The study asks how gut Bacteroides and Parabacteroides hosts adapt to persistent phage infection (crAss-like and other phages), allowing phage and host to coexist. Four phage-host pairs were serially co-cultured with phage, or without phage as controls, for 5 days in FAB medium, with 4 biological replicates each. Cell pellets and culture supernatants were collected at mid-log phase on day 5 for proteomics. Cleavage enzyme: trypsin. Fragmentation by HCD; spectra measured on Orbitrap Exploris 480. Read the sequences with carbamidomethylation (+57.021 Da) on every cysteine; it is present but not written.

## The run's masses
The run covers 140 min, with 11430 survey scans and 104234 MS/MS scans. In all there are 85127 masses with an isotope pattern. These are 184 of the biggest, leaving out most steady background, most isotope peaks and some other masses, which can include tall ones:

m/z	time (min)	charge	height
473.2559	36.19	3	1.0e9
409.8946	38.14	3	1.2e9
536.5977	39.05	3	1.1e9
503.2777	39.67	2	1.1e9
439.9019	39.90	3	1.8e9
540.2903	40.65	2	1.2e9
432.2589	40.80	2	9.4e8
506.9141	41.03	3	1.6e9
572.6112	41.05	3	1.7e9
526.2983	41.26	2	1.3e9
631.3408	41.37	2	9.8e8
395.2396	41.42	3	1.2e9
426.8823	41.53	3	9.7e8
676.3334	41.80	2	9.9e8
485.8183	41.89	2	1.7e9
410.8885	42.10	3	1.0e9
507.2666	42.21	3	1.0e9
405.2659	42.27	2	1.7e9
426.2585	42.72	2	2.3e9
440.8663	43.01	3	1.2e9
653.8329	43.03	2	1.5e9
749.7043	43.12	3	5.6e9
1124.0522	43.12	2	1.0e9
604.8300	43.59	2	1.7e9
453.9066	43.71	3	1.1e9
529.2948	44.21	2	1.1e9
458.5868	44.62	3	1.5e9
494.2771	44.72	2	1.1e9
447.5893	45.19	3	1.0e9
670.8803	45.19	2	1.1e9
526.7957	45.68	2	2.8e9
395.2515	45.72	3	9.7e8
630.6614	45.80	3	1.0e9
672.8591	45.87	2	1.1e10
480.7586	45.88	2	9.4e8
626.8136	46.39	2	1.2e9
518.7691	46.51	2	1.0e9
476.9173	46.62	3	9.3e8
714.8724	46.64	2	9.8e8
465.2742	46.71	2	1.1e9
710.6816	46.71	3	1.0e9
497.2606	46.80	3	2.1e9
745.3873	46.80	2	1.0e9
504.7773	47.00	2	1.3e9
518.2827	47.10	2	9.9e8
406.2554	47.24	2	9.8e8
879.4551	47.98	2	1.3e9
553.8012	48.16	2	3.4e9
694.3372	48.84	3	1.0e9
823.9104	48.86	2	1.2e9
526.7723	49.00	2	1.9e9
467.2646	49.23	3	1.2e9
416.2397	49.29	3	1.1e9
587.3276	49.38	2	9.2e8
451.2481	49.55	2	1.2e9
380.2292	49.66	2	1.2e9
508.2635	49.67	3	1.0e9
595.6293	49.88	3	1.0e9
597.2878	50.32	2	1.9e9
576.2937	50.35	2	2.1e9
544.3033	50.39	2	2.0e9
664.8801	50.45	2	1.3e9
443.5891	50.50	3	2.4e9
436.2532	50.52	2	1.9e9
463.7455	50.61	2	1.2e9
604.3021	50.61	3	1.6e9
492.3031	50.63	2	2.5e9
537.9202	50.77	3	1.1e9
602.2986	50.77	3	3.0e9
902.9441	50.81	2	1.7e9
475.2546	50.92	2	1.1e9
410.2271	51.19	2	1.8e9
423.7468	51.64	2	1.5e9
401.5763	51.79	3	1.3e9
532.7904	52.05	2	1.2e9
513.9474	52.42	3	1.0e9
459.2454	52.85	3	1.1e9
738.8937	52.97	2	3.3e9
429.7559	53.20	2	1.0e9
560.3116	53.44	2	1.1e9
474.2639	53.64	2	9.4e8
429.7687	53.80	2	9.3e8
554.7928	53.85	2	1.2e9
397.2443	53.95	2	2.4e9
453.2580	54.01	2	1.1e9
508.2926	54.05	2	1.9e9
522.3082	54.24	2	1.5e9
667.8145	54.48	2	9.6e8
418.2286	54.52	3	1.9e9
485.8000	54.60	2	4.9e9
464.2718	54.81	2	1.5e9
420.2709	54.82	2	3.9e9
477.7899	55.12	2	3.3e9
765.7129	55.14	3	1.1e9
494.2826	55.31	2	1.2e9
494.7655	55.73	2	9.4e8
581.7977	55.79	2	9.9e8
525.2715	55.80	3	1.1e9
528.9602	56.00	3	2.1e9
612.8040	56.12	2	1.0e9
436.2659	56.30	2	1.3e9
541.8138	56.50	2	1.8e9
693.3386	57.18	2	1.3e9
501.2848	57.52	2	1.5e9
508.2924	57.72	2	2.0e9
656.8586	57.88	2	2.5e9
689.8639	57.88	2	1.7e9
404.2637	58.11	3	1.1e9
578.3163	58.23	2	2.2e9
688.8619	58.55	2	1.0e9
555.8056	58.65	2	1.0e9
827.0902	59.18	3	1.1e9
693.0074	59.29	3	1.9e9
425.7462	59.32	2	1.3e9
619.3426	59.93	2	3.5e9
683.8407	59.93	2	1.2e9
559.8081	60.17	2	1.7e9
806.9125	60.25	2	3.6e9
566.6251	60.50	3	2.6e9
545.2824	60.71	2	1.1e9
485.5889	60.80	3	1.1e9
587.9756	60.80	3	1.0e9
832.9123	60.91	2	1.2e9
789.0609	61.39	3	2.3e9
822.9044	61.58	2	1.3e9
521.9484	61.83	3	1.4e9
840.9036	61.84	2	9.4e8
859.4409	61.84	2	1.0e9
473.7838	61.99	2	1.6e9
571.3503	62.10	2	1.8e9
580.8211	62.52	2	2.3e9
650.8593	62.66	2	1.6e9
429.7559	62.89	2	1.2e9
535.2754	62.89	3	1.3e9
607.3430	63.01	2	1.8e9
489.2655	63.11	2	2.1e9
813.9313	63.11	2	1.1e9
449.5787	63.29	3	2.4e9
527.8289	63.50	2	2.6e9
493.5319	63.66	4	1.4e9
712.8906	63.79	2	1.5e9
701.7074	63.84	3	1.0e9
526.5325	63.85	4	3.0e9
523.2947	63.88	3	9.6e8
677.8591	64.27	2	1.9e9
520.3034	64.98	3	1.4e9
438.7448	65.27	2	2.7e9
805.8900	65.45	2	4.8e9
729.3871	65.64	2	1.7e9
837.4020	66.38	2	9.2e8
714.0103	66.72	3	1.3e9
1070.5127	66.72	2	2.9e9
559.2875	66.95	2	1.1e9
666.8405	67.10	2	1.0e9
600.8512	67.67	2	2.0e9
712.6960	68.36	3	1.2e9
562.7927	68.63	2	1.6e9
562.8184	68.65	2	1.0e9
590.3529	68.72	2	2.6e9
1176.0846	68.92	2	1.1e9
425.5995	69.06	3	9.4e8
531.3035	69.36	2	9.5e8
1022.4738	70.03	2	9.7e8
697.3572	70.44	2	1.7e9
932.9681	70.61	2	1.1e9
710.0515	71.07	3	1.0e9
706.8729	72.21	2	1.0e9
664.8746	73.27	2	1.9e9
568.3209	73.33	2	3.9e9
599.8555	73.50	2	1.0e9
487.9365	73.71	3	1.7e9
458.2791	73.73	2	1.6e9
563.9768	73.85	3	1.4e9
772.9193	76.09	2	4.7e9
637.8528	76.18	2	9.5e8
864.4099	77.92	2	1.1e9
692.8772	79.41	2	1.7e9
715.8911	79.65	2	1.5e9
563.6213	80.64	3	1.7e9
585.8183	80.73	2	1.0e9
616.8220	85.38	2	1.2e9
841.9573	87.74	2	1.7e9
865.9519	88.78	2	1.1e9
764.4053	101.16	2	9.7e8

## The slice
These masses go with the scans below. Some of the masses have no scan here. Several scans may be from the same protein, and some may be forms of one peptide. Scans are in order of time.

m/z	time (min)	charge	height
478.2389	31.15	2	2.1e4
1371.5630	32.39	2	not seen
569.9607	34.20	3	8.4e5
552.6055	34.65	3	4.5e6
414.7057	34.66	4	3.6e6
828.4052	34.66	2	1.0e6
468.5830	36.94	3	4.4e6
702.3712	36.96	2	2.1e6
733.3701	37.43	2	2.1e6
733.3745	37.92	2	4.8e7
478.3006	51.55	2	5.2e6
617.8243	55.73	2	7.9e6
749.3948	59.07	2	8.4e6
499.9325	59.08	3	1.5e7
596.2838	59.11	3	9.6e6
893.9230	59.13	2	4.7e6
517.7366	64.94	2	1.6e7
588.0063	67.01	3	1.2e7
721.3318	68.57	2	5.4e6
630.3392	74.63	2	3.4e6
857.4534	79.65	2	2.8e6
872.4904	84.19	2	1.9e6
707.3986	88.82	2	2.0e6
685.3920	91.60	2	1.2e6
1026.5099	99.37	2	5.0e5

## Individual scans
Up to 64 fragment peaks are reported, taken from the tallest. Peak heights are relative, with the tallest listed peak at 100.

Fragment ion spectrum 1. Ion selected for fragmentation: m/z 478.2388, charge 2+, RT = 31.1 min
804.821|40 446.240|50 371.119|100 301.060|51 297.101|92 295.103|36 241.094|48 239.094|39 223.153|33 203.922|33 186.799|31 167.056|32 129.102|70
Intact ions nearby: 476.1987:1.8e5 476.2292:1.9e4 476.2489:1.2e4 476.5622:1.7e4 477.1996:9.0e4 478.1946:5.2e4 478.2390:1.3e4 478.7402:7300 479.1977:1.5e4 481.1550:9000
Best hit: unknown

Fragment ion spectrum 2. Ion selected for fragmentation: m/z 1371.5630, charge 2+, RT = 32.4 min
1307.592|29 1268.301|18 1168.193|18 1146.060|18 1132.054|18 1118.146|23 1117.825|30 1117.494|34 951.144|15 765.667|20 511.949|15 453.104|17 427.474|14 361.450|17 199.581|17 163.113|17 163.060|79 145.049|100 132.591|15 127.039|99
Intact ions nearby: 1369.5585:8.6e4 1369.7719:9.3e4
Best hit: unassigned

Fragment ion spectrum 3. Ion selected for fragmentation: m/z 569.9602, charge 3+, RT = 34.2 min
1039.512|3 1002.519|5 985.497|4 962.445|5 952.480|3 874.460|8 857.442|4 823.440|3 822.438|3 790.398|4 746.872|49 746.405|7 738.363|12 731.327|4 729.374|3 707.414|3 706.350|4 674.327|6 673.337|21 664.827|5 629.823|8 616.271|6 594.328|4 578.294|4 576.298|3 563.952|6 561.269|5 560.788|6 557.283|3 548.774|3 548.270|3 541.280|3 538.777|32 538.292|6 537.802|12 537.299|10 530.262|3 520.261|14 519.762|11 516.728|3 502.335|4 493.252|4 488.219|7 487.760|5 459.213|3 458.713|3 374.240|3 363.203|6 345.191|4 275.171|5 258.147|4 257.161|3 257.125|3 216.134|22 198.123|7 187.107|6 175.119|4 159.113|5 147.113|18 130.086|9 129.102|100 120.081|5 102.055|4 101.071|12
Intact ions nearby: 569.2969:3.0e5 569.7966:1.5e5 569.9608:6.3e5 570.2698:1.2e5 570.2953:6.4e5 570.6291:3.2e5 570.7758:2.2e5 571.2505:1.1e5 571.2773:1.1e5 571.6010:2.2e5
Best hit: SKFSGAQQQEDKVQK
ID confidence: secure, 99%
Ions assigned: 129.102: y1-H2O+; 746.872: y13++; 216.134: b2+; 673.337: y12++; 147.113: y1+; 101.071: imm Q; 738.363: y13-NH3++; 130.086: y1-NH3+; 874.460: y7+; 629.823: y11++; 746.405: y6+; 198.123: b2-H2O+; 563.952: prec-H2O+++; 363.203: b3+; 120.081: imm F; 561.269: b6-NH3+; 664.827: y12-NH3++; 1002.519: y8+; 275.171: y2+; 578.294: b6+; 706.350: b7+; 985.497: y8-NH3+; 857.442: y7-NH3+; 502.335: y4+; 258.147: y2-NH3+; 102.055: imm E; 345.191: b3-H2O+; 493.252: y8-NH3++; 257.125: int(QQ); 729.374: y6-NH3+; 257.161: y2-H2O+; 374.240: y3+; 557.283: y9-NH3++

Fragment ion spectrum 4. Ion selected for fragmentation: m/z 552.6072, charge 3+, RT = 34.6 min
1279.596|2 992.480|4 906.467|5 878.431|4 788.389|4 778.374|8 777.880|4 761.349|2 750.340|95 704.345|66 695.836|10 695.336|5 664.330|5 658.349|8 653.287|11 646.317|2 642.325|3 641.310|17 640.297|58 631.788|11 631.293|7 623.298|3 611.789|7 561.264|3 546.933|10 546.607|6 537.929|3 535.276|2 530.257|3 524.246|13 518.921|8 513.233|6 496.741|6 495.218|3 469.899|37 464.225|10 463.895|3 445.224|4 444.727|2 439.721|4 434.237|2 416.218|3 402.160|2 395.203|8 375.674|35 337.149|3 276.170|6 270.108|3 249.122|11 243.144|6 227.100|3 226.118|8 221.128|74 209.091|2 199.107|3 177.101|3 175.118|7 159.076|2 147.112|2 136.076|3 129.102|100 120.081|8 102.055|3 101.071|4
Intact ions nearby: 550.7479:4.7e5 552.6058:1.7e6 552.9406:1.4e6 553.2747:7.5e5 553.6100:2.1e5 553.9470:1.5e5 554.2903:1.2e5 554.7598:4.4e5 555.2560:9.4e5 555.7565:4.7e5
Best hit: TFKGTENKPEEGYR
ID confidence: secure, 99%
Ions assigned: 750.340: y6+; 221.128: a2+; 704.345: y12++; 640.297: y11++; 469.899: y12+++; 375.674: y6++; 524.246: y4+; 653.287: y5+; 631.788: y11-NH3++; 249.122: b2+; 695.836: y12-NH3++; 546.933: prec-NH3+++; 395.203: y3+; 518.921: y13+++; 778.374: b7+; 120.081: imm F; 611.789: y10++; 175.118: y1+; 631.293: y11-H2O++; 243.144: int(NK); 276.170: int(FK); 496.741: y8++; 546.607: prec-H2O+++; 664.330: b6+; 695.336: y12-H2O++; 906.467: b8+; 992.480: y8+; 439.721: y7++; 878.431: y7+; 445.224: b8-NH3++; 777.880: y13++; 102.055: imm E; 199.107: int(PE-CO); 136.076: imm Y; 561.264: y9++; 227.100: int(PE); 444.727: b8-H2O++; 159.076: int(GT); 1279.596: y11+; 646.317: b6-H2O+; 434.237: b4+; 761.349: b7-NH3+; 209.091: int(PE-H2O); 402.160: int(GTEN)

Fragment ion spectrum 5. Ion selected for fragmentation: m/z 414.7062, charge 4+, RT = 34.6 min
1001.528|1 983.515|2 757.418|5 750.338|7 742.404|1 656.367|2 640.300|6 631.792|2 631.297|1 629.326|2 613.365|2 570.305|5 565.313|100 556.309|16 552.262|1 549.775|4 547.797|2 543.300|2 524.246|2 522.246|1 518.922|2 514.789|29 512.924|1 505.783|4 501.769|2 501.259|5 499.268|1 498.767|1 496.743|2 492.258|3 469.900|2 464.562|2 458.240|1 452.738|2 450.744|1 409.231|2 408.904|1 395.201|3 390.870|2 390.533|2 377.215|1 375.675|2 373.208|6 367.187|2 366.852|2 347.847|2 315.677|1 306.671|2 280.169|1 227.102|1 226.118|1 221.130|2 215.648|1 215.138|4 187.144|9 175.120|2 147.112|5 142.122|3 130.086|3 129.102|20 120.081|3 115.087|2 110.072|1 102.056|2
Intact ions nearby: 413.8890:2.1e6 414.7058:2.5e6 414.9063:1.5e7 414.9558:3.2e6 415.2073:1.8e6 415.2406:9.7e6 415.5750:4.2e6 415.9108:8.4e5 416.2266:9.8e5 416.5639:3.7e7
The same neutral mass as scan 4, at another charge and at about the same time. The peaks in common include scan 4's y3+, y4+, y6+, y6++, y8++, y11++, y12+++ and y13+++.
Best hit: TFKGTENKPEEGYR
ID confidence: probable, 90%
Ions assigned: 750.338: y6+; 640.300: y11++; 120.081: imm F; 395.201: y3+; 469.900: y12+++; 375.675: y6++; 102.056: imm E; 518.922: y13+++; 221.130: a2+; 175.120: y1+; 524.246: y4+; 496.743: y8++; 631.792: y11-NH3++; 631.297: b11++; 552.262: y9-H2O++; 377.215: b3+

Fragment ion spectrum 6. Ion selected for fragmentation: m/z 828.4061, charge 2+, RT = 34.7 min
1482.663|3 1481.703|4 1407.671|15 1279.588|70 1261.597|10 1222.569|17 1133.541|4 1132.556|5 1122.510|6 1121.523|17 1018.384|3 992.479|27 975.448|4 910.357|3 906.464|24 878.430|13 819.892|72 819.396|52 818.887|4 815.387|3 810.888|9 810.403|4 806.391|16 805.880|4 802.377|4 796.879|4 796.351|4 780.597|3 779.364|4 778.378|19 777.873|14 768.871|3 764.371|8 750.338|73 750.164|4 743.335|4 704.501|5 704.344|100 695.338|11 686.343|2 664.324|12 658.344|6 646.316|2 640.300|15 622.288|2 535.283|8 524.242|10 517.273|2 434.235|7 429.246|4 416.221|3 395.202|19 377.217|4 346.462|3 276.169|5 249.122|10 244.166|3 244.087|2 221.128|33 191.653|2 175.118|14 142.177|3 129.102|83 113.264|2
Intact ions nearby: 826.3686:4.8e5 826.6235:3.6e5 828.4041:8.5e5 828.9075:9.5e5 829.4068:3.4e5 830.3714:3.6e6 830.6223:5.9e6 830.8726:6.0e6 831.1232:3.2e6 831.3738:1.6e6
The same neutral mass as scan 5, in a different charge state and at about the same time. Recurring here: scan 5's b3+, y1+, y3+, y4+, y6+ and y11++.
Best hit: TFKGTENKPEEGYR
ID confidence: secure, 99%
Ions assigned: 704.344: y12++; 750.338: y6+; 819.892: prec-NH3++; 1279.588: y11+; 819.396: prec-H2O++; 221.128: a2+; 992.479: y8+; 906.464: b8+; 395.202: y3+; 778.378: b7+; 1121.523: y9+; 1222.569: y10+; 640.300: y11++; 1407.671: y12+; 777.873: y13++; 175.118: y1+; 878.430: y7+; 664.324: b6+; 695.338: y12-H2O++; 524.242: y4+; 249.122: b2+; 1261.597: b11+; 535.283: b5+; 434.235: b4+; 1132.556: b10+; 276.169: int(FK); 377.217: b3+; 975.448: y8-NH3+; 1481.703: b13+; 416.221: b4-H2O+; 768.871: y13-H2O++; 517.273: b5-H2O+; 646.316: b6-H2O+

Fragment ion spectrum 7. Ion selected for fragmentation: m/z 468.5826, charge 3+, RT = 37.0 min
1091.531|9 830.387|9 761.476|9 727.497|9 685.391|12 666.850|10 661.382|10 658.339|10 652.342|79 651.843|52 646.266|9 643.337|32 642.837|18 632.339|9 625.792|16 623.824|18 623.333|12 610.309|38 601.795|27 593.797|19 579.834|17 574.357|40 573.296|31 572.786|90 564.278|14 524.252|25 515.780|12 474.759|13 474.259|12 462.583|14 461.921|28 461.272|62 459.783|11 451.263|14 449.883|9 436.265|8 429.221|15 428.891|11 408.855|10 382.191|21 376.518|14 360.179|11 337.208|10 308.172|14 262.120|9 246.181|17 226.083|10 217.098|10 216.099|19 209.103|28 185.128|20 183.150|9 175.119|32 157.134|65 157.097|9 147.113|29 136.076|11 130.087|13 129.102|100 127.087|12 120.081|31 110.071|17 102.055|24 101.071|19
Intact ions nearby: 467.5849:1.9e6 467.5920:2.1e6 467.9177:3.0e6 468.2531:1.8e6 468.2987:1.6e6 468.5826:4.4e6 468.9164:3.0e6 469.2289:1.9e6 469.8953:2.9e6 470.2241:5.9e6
Best hit: ALKNDCQISQVK
ID confidence: secure, 99%
Ions assigned: 129.102: y1-H2O+; 157.134: a2+; 461.272: y4+; 574.357: y5+; 610.309: y10++; 147.113: y1+; 601.795: y10-NH3++; 185.128: b2+; 101.071: imm Q; 246.181: y2+; 462.583: prec-H2O+++; 130.087: y1-NH3+; 685.391: y6-NH3+; 666.850: y11++; 658.339: y11-NH3++; 830.387: b7+

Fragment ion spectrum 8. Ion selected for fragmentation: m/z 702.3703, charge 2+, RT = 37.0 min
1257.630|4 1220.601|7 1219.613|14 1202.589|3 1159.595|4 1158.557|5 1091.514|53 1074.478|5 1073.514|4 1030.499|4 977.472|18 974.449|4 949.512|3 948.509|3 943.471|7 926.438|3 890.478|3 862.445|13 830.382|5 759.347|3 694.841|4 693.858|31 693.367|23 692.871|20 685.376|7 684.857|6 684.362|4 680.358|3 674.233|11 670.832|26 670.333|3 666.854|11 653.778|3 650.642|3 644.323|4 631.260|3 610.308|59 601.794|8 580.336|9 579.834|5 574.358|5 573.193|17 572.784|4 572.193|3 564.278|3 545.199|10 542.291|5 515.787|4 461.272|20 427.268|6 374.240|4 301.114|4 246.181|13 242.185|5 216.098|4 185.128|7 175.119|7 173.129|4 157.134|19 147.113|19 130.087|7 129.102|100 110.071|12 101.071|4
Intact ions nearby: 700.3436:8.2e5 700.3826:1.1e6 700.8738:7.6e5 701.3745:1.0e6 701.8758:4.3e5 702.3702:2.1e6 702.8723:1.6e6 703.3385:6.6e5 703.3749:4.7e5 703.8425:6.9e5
Same neutral mass as scan 7, at another charge and at about the same time. Shared peaks include scan 7's b2+, b7+, y1+, y2+, y4+, y5+, y10++ and y11++.
Best hit: ALKNDCQISQVK
ID confidence: secure, 99%
Ions assigned: 129.102: y1-H2O+; 610.308: y10++; 1091.514: y9+; 693.858: prec-NH3++; 693.367: prec-H2O++; 461.272: y4+; 157.134: a2+; 147.113: y1+; 977.472: y8+; 1219.613: y10+; 862.445: y7+; 246.181: y2+; 666.854: y11++; 601.794: y10-NH3++; 185.128: b2+; 130.087: y1-NH3+; 943.471: b8+; 427.268: b4+; 542.291: b5+; 1158.557: b10+; 574.358: y5+; 242.185: int(LK); 830.382: b7+; 1257.630: b11+; 374.240: y3+; 1073.514: y9-H2O+; 1030.499: b9+; 101.071: imm Q; 216.098: int(SQ); 1202.589: y10-NH3+; 926.438: b8-NH3+

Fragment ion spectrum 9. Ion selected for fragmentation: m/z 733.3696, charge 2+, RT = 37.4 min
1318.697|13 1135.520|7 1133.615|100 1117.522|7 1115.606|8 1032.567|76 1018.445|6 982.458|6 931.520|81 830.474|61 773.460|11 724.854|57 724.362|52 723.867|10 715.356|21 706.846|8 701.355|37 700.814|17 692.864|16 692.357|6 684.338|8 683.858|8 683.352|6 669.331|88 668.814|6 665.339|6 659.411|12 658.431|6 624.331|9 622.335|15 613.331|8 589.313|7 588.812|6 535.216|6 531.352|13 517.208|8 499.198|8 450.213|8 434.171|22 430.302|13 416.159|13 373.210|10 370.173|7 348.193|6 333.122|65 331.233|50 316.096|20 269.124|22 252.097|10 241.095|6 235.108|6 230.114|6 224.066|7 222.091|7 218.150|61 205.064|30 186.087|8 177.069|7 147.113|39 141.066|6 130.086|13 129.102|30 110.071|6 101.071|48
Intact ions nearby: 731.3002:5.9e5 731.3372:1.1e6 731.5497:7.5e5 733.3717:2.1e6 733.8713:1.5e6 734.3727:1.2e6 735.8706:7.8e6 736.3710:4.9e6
Best hit: M[Oxidation]GQTTTGNQTVIAK
ID confidence: secure, 99%
Ions assigned: 1133.615: y11+; 931.520: y9+; 1032.567: y10+; 333.122: b3+; 218.150: y2+; 830.474: y8+; 724.854: prec-NH3++; 724.362: prec-H2O++; 331.233: y3+; 101.071: imm Q; 147.113: y1+; 205.064: b2+; 129.102: y1-H2O+; 269.124: b3-CH4SO+; 434.171: b4+; 316.096: b3-NH3+; 622.335: y12-H2O++; 416.159: b4-H2O+; 1318.697: y13+; 430.302: y4+; 531.352: y5+; 130.086: y1-NH3+; 659.411: y6+; 1115.606: y11-H2O+; 186.087: int(GQ); 517.208: b5-H2O+; 370.173: b4-CH4SO+; 177.069: a2+; 230.114: int(QT); 535.216: b5+; 141.066: b2-CH4SO+

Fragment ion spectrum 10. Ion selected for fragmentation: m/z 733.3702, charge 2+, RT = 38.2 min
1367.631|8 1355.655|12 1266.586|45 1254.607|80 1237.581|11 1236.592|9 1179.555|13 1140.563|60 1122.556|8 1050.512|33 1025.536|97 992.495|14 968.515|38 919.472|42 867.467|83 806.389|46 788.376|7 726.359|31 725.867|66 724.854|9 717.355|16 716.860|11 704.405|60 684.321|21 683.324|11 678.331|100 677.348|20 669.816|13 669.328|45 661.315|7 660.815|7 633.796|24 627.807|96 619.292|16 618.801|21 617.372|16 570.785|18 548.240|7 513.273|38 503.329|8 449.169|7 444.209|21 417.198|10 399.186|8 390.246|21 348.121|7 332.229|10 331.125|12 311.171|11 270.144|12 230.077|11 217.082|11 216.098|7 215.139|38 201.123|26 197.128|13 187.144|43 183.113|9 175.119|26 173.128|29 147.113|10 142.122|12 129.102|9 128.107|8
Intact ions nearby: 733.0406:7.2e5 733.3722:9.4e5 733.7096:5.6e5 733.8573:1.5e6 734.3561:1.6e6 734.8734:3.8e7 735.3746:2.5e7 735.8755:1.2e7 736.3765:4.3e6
Best hit: M[Oxidation]GQTTTGNQTVIAK
ID confidence: uncertain, 60%
Ions assigned: 201.123: y2-NH3+; 147.113: y1+; 724.854: prec-NH3++; 129.102: y1-H2O+

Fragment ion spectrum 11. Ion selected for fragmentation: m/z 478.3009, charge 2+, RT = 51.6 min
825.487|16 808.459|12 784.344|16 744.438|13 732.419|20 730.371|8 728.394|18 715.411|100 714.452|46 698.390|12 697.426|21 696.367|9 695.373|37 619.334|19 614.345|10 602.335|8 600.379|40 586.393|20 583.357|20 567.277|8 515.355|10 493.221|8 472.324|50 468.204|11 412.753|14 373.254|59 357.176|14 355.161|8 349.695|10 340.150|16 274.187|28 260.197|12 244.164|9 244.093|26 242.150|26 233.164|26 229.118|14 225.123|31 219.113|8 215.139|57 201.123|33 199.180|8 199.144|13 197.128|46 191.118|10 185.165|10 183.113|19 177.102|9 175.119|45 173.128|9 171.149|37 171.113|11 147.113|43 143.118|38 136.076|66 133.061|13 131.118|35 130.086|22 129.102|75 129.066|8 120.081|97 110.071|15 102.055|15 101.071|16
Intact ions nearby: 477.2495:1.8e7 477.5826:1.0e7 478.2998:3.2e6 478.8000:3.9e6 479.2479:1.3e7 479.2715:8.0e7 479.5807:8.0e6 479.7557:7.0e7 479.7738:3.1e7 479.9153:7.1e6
Best hit: LQQAAALLK
ID confidence: secure, 99%
Ions assigned: 129.102: y1-H2O+; 714.452: y7+; 147.113: y1+; 225.123: b2-NH3+; 242.150: b2+; 130.086: y1-NH3+; 697.426: y7-NH3+; 586.393: y6+; 101.071: imm Q; 825.487: y8-NH3+; 260.197: y2+; 515.355: y5+
Probable co-eluting peptide: ELDQVVVR (2+), giving 175.119: y1+; 274.187: y2+; 373.254: y3+; 472.324: y4+; 600.379: y5+; 715.411: y6+

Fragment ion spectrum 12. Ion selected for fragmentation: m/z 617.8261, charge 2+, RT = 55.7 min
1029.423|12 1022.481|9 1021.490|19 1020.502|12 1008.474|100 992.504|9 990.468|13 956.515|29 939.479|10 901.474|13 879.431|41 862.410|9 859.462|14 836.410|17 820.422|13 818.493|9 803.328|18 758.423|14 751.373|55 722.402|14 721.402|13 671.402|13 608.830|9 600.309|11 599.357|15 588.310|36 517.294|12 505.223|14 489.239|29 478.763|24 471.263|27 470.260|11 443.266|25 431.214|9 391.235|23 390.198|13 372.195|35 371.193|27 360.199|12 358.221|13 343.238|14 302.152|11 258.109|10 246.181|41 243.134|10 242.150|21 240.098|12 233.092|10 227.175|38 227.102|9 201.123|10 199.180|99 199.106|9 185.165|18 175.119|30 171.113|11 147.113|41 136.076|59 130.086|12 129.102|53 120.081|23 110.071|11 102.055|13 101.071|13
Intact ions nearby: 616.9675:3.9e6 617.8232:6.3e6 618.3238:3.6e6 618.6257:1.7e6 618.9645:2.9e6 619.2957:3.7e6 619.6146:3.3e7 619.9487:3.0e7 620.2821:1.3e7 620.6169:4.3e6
Best hit: LIEQYVENAR
ID confidence: secure, 99%
Ions assigned: 1008.474: y8+; 199.180: a2+; 136.076: imm Y; 751.373: y6+; 879.431: y7+; 227.175: b2+; 588.310: y5+; 175.119: y1+; 489.239: y4+; 371.193: int(IEQ); 102.055: imm E; 101.071: imm Q; 990.468: y8-H2O+; 360.199: y3+; 431.214: y7-H2O++; 862.410: y7-NH3+

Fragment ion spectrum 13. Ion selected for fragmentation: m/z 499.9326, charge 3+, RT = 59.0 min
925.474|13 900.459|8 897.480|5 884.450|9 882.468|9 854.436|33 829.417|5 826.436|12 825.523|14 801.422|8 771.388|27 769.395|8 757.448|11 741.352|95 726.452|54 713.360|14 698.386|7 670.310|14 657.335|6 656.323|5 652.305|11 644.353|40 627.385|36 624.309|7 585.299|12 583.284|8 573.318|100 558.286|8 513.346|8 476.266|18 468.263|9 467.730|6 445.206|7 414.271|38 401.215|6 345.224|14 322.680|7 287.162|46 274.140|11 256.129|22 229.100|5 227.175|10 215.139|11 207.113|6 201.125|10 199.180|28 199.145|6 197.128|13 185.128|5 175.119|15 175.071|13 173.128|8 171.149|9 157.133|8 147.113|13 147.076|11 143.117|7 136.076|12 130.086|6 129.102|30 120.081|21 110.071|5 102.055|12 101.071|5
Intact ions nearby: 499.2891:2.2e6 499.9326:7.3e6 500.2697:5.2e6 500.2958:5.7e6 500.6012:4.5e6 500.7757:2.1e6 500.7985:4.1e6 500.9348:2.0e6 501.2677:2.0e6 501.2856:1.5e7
Best hit: VRPDDSAIAPMIGR
ID confidence: secure, 99%
Ions assigned: 573.318: y5+; 741.352: b7+; 287.162: y5++; 644.353: y6+; 854.436: b8+; 120.081: b2-NH3++; 476.266: y4+; 175.119: y1+; 345.224: y3+; 713.360: a7+; 670.310: b6+; 925.474: b9+; 826.436: a8+; 652.305: b6-H2O+; 157.133: int(AI-CO); 583.284: b5+; 322.680: y6++; 229.100: int(PM); 185.128: int(AI); 897.480: a9+
Probable co-eluting peptide: SSVVNVPGLK (2+), giving 147.113: y1+; 175.071: b2+; 274.140: b3+; 414.271: y4+; 627.385: y6+; 726.452: y7+; 825.523: y8+

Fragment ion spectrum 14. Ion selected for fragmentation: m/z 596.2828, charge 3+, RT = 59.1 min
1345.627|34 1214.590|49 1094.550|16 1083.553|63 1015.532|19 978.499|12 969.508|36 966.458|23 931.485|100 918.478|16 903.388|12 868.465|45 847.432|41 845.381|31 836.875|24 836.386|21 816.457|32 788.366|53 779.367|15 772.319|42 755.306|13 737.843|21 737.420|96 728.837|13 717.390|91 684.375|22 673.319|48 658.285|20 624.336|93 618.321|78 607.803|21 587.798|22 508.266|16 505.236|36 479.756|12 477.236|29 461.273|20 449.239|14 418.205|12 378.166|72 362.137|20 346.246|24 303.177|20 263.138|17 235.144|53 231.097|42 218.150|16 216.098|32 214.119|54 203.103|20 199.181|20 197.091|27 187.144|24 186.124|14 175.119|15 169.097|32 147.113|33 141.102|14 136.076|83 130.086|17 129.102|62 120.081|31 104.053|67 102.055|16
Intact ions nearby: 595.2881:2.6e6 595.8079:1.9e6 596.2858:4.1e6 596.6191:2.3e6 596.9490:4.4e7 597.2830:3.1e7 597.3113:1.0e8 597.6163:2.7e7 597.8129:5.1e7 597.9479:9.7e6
Best hit: KNDANDNPAYFNYIK
ID confidence: probable, 90%
Ions assigned: 136.076: imm Y; 129.102: y1-H2O+; 772.319: b7+; 847.432: y6+; 147.113: y1+; 120.081: imm F; 684.375: y5+; 658.285: b6+; 1015.532: y8+; 130.086: y1-NH3+; 918.478: y7+; 508.266: y8++; 755.306: b7-NH3+
Probable co-eluting peptide: VNTEMMNTMIYDKAK (3+), giving 214.119: b2+; 218.150: y2+; 346.246: y3+; 461.273: y4+; 624.336: y5+; 737.420: y6+; 868.465: y7+; 969.508: y8+; 1083.553: y9+; 1214.590: y10+; 1345.627: y11+

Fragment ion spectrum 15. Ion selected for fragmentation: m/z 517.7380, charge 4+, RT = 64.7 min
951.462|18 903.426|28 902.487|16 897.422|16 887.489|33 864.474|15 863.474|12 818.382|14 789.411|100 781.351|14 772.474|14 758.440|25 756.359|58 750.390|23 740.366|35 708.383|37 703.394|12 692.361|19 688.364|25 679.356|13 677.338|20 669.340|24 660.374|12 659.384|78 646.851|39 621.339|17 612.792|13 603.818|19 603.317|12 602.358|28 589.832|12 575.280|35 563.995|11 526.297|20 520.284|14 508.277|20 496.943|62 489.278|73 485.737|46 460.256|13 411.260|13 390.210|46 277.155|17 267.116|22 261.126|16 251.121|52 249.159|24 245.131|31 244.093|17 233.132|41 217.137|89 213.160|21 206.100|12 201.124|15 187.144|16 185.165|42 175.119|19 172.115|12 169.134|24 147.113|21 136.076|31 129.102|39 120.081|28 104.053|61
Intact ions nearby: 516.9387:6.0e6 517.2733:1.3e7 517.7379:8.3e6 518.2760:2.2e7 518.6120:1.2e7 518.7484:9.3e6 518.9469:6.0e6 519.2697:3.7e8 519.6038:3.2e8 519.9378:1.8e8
Best hit: none found
Seems to contain ions of: M[Oxidation]INYKDLGLVNTR (3+), giving 175.119: y1+; 261.126: b2+; 390.210: y3+; 489.278: y4+; 602.358: y5+; 659.384: y6+; 781.351: b6+; 887.489: y8+; 951.462: b8+

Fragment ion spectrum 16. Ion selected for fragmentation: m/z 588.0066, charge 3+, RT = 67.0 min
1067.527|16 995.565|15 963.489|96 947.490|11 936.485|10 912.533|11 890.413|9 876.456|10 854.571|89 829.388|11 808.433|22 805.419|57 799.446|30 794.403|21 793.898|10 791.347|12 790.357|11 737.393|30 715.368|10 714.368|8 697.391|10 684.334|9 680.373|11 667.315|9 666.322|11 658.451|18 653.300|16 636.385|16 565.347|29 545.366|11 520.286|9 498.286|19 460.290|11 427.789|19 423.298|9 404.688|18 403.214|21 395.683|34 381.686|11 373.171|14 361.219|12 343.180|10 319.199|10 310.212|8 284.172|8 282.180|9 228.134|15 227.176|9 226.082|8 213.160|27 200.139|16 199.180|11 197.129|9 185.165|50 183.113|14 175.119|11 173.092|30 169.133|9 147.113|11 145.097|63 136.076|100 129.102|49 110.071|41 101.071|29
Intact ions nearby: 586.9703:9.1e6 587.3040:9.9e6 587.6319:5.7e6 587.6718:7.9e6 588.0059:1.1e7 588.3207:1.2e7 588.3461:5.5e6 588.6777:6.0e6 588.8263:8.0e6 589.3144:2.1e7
Best hit: QNTNVNHVPVILLTAK as its M+1 isotope
ID confidence: probable, 90%
Ions assigned: 854.571: y8+; 129.102: y1-H2O+; 110.071: imm H; 395.683: b7-H2O++; 799.446: b15-NH3++; 101.071: a1+; 427.789: y8++; 658.451: y6+; 404.688: b7++; 653.300: b6-H2O+; 200.139: y2-H2O+; 791.347: b7-NH3+; 147.113: y1+; 545.366: y5+; 790.357: b7-H2O+; 319.199: y3+; 890.413: b8-NH3+; 423.298: int(PVIL); 310.212: int(PVI); 226.082: b2-NH3+

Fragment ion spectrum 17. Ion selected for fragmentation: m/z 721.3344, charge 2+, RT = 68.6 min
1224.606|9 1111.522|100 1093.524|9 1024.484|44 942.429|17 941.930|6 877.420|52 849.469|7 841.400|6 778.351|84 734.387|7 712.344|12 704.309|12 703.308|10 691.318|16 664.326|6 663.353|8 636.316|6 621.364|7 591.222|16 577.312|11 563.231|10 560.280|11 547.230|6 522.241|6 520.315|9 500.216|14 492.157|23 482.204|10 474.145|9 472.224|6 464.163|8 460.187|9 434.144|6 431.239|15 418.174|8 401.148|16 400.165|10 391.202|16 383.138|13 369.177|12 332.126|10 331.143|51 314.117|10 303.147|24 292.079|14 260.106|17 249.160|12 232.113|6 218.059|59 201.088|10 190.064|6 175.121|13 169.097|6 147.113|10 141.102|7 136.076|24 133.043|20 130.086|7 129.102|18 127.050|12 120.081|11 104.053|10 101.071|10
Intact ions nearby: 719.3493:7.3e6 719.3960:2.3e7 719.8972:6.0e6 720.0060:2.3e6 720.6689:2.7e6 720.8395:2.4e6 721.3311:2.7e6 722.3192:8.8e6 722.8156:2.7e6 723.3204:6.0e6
Best hit: CGISFVSMEGAQR
ID confidence: secure, 99%
Ions assigned: 1111.522: y10+; 778.351: y7+; 218.059: b2+; 877.420: y8+; 331.143: b3+; 1024.484: y9+; 303.147: a3+; 133.043: a1+; 691.318: y6+; 431.239: y4+; 175.121: y1+; 120.081: imm F; 560.280: y5+; 104.053: imm M; 400.165: b4-H2O+; 101.071: imm Q; 1224.606: y11+; 418.174: b4+; 547.230: b5-H2O+; 190.064: a2+

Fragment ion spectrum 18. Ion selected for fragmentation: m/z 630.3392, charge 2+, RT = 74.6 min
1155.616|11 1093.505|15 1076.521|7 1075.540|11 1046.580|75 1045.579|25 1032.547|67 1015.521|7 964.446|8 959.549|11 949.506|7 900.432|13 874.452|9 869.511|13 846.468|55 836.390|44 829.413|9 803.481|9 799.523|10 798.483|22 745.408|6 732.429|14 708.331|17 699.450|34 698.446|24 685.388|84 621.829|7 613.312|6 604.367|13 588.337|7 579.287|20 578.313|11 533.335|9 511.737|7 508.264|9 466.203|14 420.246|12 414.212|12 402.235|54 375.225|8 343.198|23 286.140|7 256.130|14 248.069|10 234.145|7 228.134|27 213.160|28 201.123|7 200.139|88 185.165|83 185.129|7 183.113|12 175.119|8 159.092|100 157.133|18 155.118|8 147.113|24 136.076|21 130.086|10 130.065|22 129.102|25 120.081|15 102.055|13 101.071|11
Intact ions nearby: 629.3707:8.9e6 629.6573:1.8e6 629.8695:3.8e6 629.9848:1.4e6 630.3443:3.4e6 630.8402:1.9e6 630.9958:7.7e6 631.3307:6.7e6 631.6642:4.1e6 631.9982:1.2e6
Best hit: NLWNQALSSVK
ID confidence: secure, 99%
Ions assigned: 159.092: imm W; 200.139: a2+; 1032.547: y9+; 846.468: y8+; 402.235: y4-H2O+; 228.134: b2+; 129.102: y1-H2O+; 147.113: y1+; 732.429: y7+; 604.367: y6+; 420.246: y4+; 414.212: b3+; 101.071: imm Q; 130.086: y1-NH3+; 508.264: y9-NH3++; 533.335: y5+; 1015.521: y9-NH3+; 621.829: prec-NH3++
Probable co-eluting peptide: GHEAAIEQWALPSVPASK (3+), giving 234.145: y2+; 466.203: b5+; 579.287: b6+; 588.337: y6+; 685.388: y7+; 708.331: b7+; 836.390: b8+; 869.511: y9+; 1093.505: b10+

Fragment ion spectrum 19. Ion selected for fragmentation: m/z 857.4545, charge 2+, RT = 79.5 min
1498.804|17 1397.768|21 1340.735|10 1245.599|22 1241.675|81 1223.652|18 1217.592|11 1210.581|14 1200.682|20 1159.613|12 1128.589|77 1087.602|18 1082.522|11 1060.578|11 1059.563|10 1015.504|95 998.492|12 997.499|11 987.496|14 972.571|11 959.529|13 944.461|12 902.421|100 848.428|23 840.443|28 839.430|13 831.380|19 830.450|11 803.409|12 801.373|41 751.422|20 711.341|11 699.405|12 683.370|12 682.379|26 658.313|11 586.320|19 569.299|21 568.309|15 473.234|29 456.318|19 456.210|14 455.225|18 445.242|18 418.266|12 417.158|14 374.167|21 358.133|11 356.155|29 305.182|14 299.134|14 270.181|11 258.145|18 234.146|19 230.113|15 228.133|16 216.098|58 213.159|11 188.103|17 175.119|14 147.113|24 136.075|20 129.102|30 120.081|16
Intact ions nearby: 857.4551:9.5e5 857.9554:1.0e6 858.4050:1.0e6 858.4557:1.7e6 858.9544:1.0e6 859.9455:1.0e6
Best hit: not identified

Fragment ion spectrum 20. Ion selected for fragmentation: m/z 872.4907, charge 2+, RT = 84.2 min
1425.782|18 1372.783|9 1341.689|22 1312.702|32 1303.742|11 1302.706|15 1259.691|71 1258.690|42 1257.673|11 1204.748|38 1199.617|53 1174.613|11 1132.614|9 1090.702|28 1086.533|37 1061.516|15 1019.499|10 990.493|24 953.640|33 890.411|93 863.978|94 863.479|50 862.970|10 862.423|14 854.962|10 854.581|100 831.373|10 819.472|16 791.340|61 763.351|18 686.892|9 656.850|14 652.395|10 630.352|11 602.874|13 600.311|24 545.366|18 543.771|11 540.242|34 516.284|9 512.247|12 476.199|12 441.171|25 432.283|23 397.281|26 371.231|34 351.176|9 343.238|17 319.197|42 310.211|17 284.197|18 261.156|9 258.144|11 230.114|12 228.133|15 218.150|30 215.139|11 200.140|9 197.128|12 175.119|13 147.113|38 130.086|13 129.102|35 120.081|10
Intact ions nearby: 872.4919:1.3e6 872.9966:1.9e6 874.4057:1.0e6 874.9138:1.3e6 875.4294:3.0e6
Best hit: [Gln->pyro-Glu]-QNTNVNHVPVILLTAK
ID confidence: secure, 99%
Ions assigned: 863.978: prec-NH3++; 890.411: b8+; 791.340: b7+; 1199.617: b11+; 863.479: prec-H2O++; 319.197: y3+; 1204.748: y11+; 147.113: y1+; 1086.533: b10+; 129.102: y1-H2O+; 540.242: b5+; 953.640: y9+; 1312.702: b12+; 218.150: y2+; 1090.702: y10+; 441.171: b4+; 600.311: b11++; 432.283: y4+; 1425.782: b13+; 545.366: y5+; 763.351: a7+; 310.211: int(PVI); 656.850: b12++; 862.423: a8+; 602.874: y11++; 130.086: y1-NH3+; 512.247: a5+; 197.128: int(VP); 215.139: int(LT); 543.771: b10++; 351.176: int(VNH); 200.140: y2-H2O+

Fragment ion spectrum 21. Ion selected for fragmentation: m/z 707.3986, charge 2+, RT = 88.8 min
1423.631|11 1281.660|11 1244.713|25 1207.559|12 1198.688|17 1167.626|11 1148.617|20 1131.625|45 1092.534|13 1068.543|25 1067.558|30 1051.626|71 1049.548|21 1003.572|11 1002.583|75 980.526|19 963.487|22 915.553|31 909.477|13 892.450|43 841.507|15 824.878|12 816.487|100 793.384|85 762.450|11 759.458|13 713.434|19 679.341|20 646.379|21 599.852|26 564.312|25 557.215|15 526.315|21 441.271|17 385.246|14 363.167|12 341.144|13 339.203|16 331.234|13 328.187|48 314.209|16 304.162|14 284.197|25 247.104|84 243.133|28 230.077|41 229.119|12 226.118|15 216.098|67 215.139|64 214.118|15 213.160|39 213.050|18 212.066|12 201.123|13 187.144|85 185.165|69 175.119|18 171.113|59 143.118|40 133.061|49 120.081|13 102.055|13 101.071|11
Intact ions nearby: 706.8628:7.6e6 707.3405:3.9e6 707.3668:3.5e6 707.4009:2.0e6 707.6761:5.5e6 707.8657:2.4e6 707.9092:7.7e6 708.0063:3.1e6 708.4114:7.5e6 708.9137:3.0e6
Best hit: SQFPLQTLINPR
ID confidence: probable, 90%
Ions assigned: 1051.626: y9+; 216.098: b2+; 599.852: y10++; 526.315: y9++; 713.434: y6+; 175.119: y1+; 1198.688: y10+; 120.081: imm F; 363.167: b3+; 101.071: imm Q
Probable co-eluting peptide: TIVASPQDTDEAVNDFLER (3+), giving 215.139: b2+; 304.162: y2+; 314.209: b3+; 385.246: b4+; 564.312: y4+; 679.341: y5+; 793.384: y6+; 892.450: y7+; 963.487: y8+; 1092.534: y9+; 1207.559: y10+; 1423.631: y12+

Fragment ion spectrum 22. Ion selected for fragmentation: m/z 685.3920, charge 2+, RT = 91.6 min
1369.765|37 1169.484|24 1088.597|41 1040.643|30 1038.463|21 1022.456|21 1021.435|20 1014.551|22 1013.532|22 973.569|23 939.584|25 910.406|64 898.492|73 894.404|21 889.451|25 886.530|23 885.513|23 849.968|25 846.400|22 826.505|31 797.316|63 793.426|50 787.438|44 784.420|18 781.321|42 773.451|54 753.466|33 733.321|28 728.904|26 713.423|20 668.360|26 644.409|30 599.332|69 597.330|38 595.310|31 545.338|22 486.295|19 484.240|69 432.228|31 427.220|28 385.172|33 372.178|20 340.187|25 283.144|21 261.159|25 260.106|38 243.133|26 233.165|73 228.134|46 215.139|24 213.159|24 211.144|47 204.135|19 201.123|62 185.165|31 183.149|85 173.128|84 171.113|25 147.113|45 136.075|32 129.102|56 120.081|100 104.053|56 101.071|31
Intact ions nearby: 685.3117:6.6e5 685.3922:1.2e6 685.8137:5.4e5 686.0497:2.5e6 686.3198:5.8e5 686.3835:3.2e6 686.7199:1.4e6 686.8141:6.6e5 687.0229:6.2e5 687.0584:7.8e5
Best hit: TPMTLIINPLEK
ID confidence: probable, 85%
Ions assigned: 129.102: y1-H2O+; 104.053: imm M; 147.113: y1+; 826.505: y7+; 1040.643: y9+; 171.113: a2+; 939.584: y8+; 713.423: y6+; 486.295: y4+
Probable co-eluting peptide: IFPIESPAIDSIEVNKVGK (3+), giving 204.135: y2+; 261.159: b2+; 644.409: y6+; 773.451: y7+; 973.569: y9+; 1088.597: y10+; 1369.765: y13+

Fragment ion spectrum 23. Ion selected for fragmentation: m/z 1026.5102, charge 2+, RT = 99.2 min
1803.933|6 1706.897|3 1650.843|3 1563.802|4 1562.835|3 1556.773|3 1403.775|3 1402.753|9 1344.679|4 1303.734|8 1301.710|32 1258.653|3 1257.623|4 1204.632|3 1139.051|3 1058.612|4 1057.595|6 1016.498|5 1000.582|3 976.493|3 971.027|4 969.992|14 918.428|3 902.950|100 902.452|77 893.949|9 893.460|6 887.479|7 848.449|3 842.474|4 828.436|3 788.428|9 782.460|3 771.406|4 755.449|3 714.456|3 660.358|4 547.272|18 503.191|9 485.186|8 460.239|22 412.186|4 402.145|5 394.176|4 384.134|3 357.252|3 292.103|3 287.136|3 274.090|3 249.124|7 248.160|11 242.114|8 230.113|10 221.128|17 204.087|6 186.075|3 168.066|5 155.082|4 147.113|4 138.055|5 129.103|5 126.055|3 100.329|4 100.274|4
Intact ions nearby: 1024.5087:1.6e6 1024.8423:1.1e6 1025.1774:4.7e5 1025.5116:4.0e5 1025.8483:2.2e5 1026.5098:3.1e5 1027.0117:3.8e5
Best hit: TFPGSCTPFGLVQLSPDTK
ID confidence: secure, 99%
Ions assigned: 902.950: y17++ 13C; 902.452: y17++; 1301.710: y12+; 460.239: y4+; 547.272: y5+; 221.128: a2+; 248.160: y2+; 503.191: int(PGSCT); 1402.753: y13+; 893.949: y17-NH3++; 242.114: int(PGS); 249.124: b2+; 887.479: y8+; 1057.595: y10+; 402.145: int(PGSC); 129.103: y1-H2O+; 155.082: int(PG); 660.358: y6+; 147.113: y1+; 1000.582: y9+

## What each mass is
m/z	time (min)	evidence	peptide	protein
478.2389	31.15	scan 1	no label	-
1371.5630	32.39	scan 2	no label	-
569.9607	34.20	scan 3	SKFSGAQQQEDKVQK	histidine kinase (A0A139LC88)
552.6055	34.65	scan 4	TFKGTENKPEEGYR	Glycoside hydrolase family 92 protein (A0A415MY80)
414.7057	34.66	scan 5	TFKGTENKPEEGYR	Glycoside hydrolase family 92 protein (A0A415MY80)
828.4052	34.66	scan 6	TFKGTENKPEEGYR	Glycoside hydrolase family 92 protein (A0A415MY80)
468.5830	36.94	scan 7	ALKNDCQISQVK	Radical SAM protein (A0A4Q5HF10)
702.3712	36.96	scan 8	ALKNDCQISQVK	Radical SAM protein (A0A4Q5HF10)
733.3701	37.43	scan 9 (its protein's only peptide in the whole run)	M[Oxidation]GQTTTGNQTVIAK	psd (rests on one peptide)
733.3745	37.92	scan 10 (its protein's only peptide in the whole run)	M[Oxidation]GQTTTGNQTVIAK (uncertain)	psd, if the peptide is right (rests on one peptide)
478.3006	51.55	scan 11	LQQAAALLK	histidine kinase (A0A139LC88)
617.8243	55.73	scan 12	LIEQYVENAR	Radical SAM protein (A0A4Q5HF10)
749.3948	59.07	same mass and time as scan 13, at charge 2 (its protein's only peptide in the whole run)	VRPDDSAIAPMIGR	Uncharacterized protein (A0A412P8S5) (rests on one peptide)
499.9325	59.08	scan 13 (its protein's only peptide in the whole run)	VRPDDSAIAPMIGR	Uncharacterized protein (A0A412P8S5) (rests on one peptide)
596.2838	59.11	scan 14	KNDANDNPAYFNYIK	Glycoside hydrolase family 92 protein (A0A415MY80)
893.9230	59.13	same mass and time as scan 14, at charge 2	KNDANDNPAYFNYIK	Glycoside hydrolase family 92 protein (A0A415MY80)
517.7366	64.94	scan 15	no label	-
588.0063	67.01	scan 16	QNTNVNHVPVILLTAK as its M+1 isotope	histidine kinase (A0A139LC88)
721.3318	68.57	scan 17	CGISFVSMEGAQR	Glycoside hydrolase family 92 protein (A0A415MY80)
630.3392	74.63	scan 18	NLWNQALSSVK	Glycoside hydrolase family 92 protein (A0A415MY80)
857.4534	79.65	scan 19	no label	-
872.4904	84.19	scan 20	[Gln->pyro-Glu]-QNTNVNHVPVILLTAK	histidine kinase (A0A139LC88)
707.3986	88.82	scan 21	SQFPLQTLINPR	Glycoside hydrolase family 92 protein (A0A415MY80)
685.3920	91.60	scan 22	TPMTLIINPLEK	histidine kinase (A0A139LC88)
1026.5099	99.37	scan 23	TFPGSCTPFGLVQLSPDTK	Glycoside hydrolase family 92 protein (A0A415MY80)

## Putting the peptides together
- Scans 3, 11, 16, 20 and 22: 4 peptides of histidine kinase (HMPREF2531_02676, A0A139LC88, Bacteroides intestinalis). These scans cover residues 842-853, 1181-1196, 1239-1253 and 1317-1325 of its 1367 residues.
- Scans 4, 5, 6, 14, 17, 18, 21 and 23: 6 peptides of Glycoside hydrolase family 92 protein (DWZ95_20705, A0A415MY80, Bacteroides intestinalis). These scans cover residues 51-69, 116-129, 254-268, 302-314, 334-344 and 403-414 of its 767 residues.
- Scans 7, 8 and 12: 2 peptides of Radical SAM protein (EAJ06_09255, A0A4Q5HF10, Bacteroides intestinalis). These scans cover residues 148-159 and 341-350 of its 486 residues.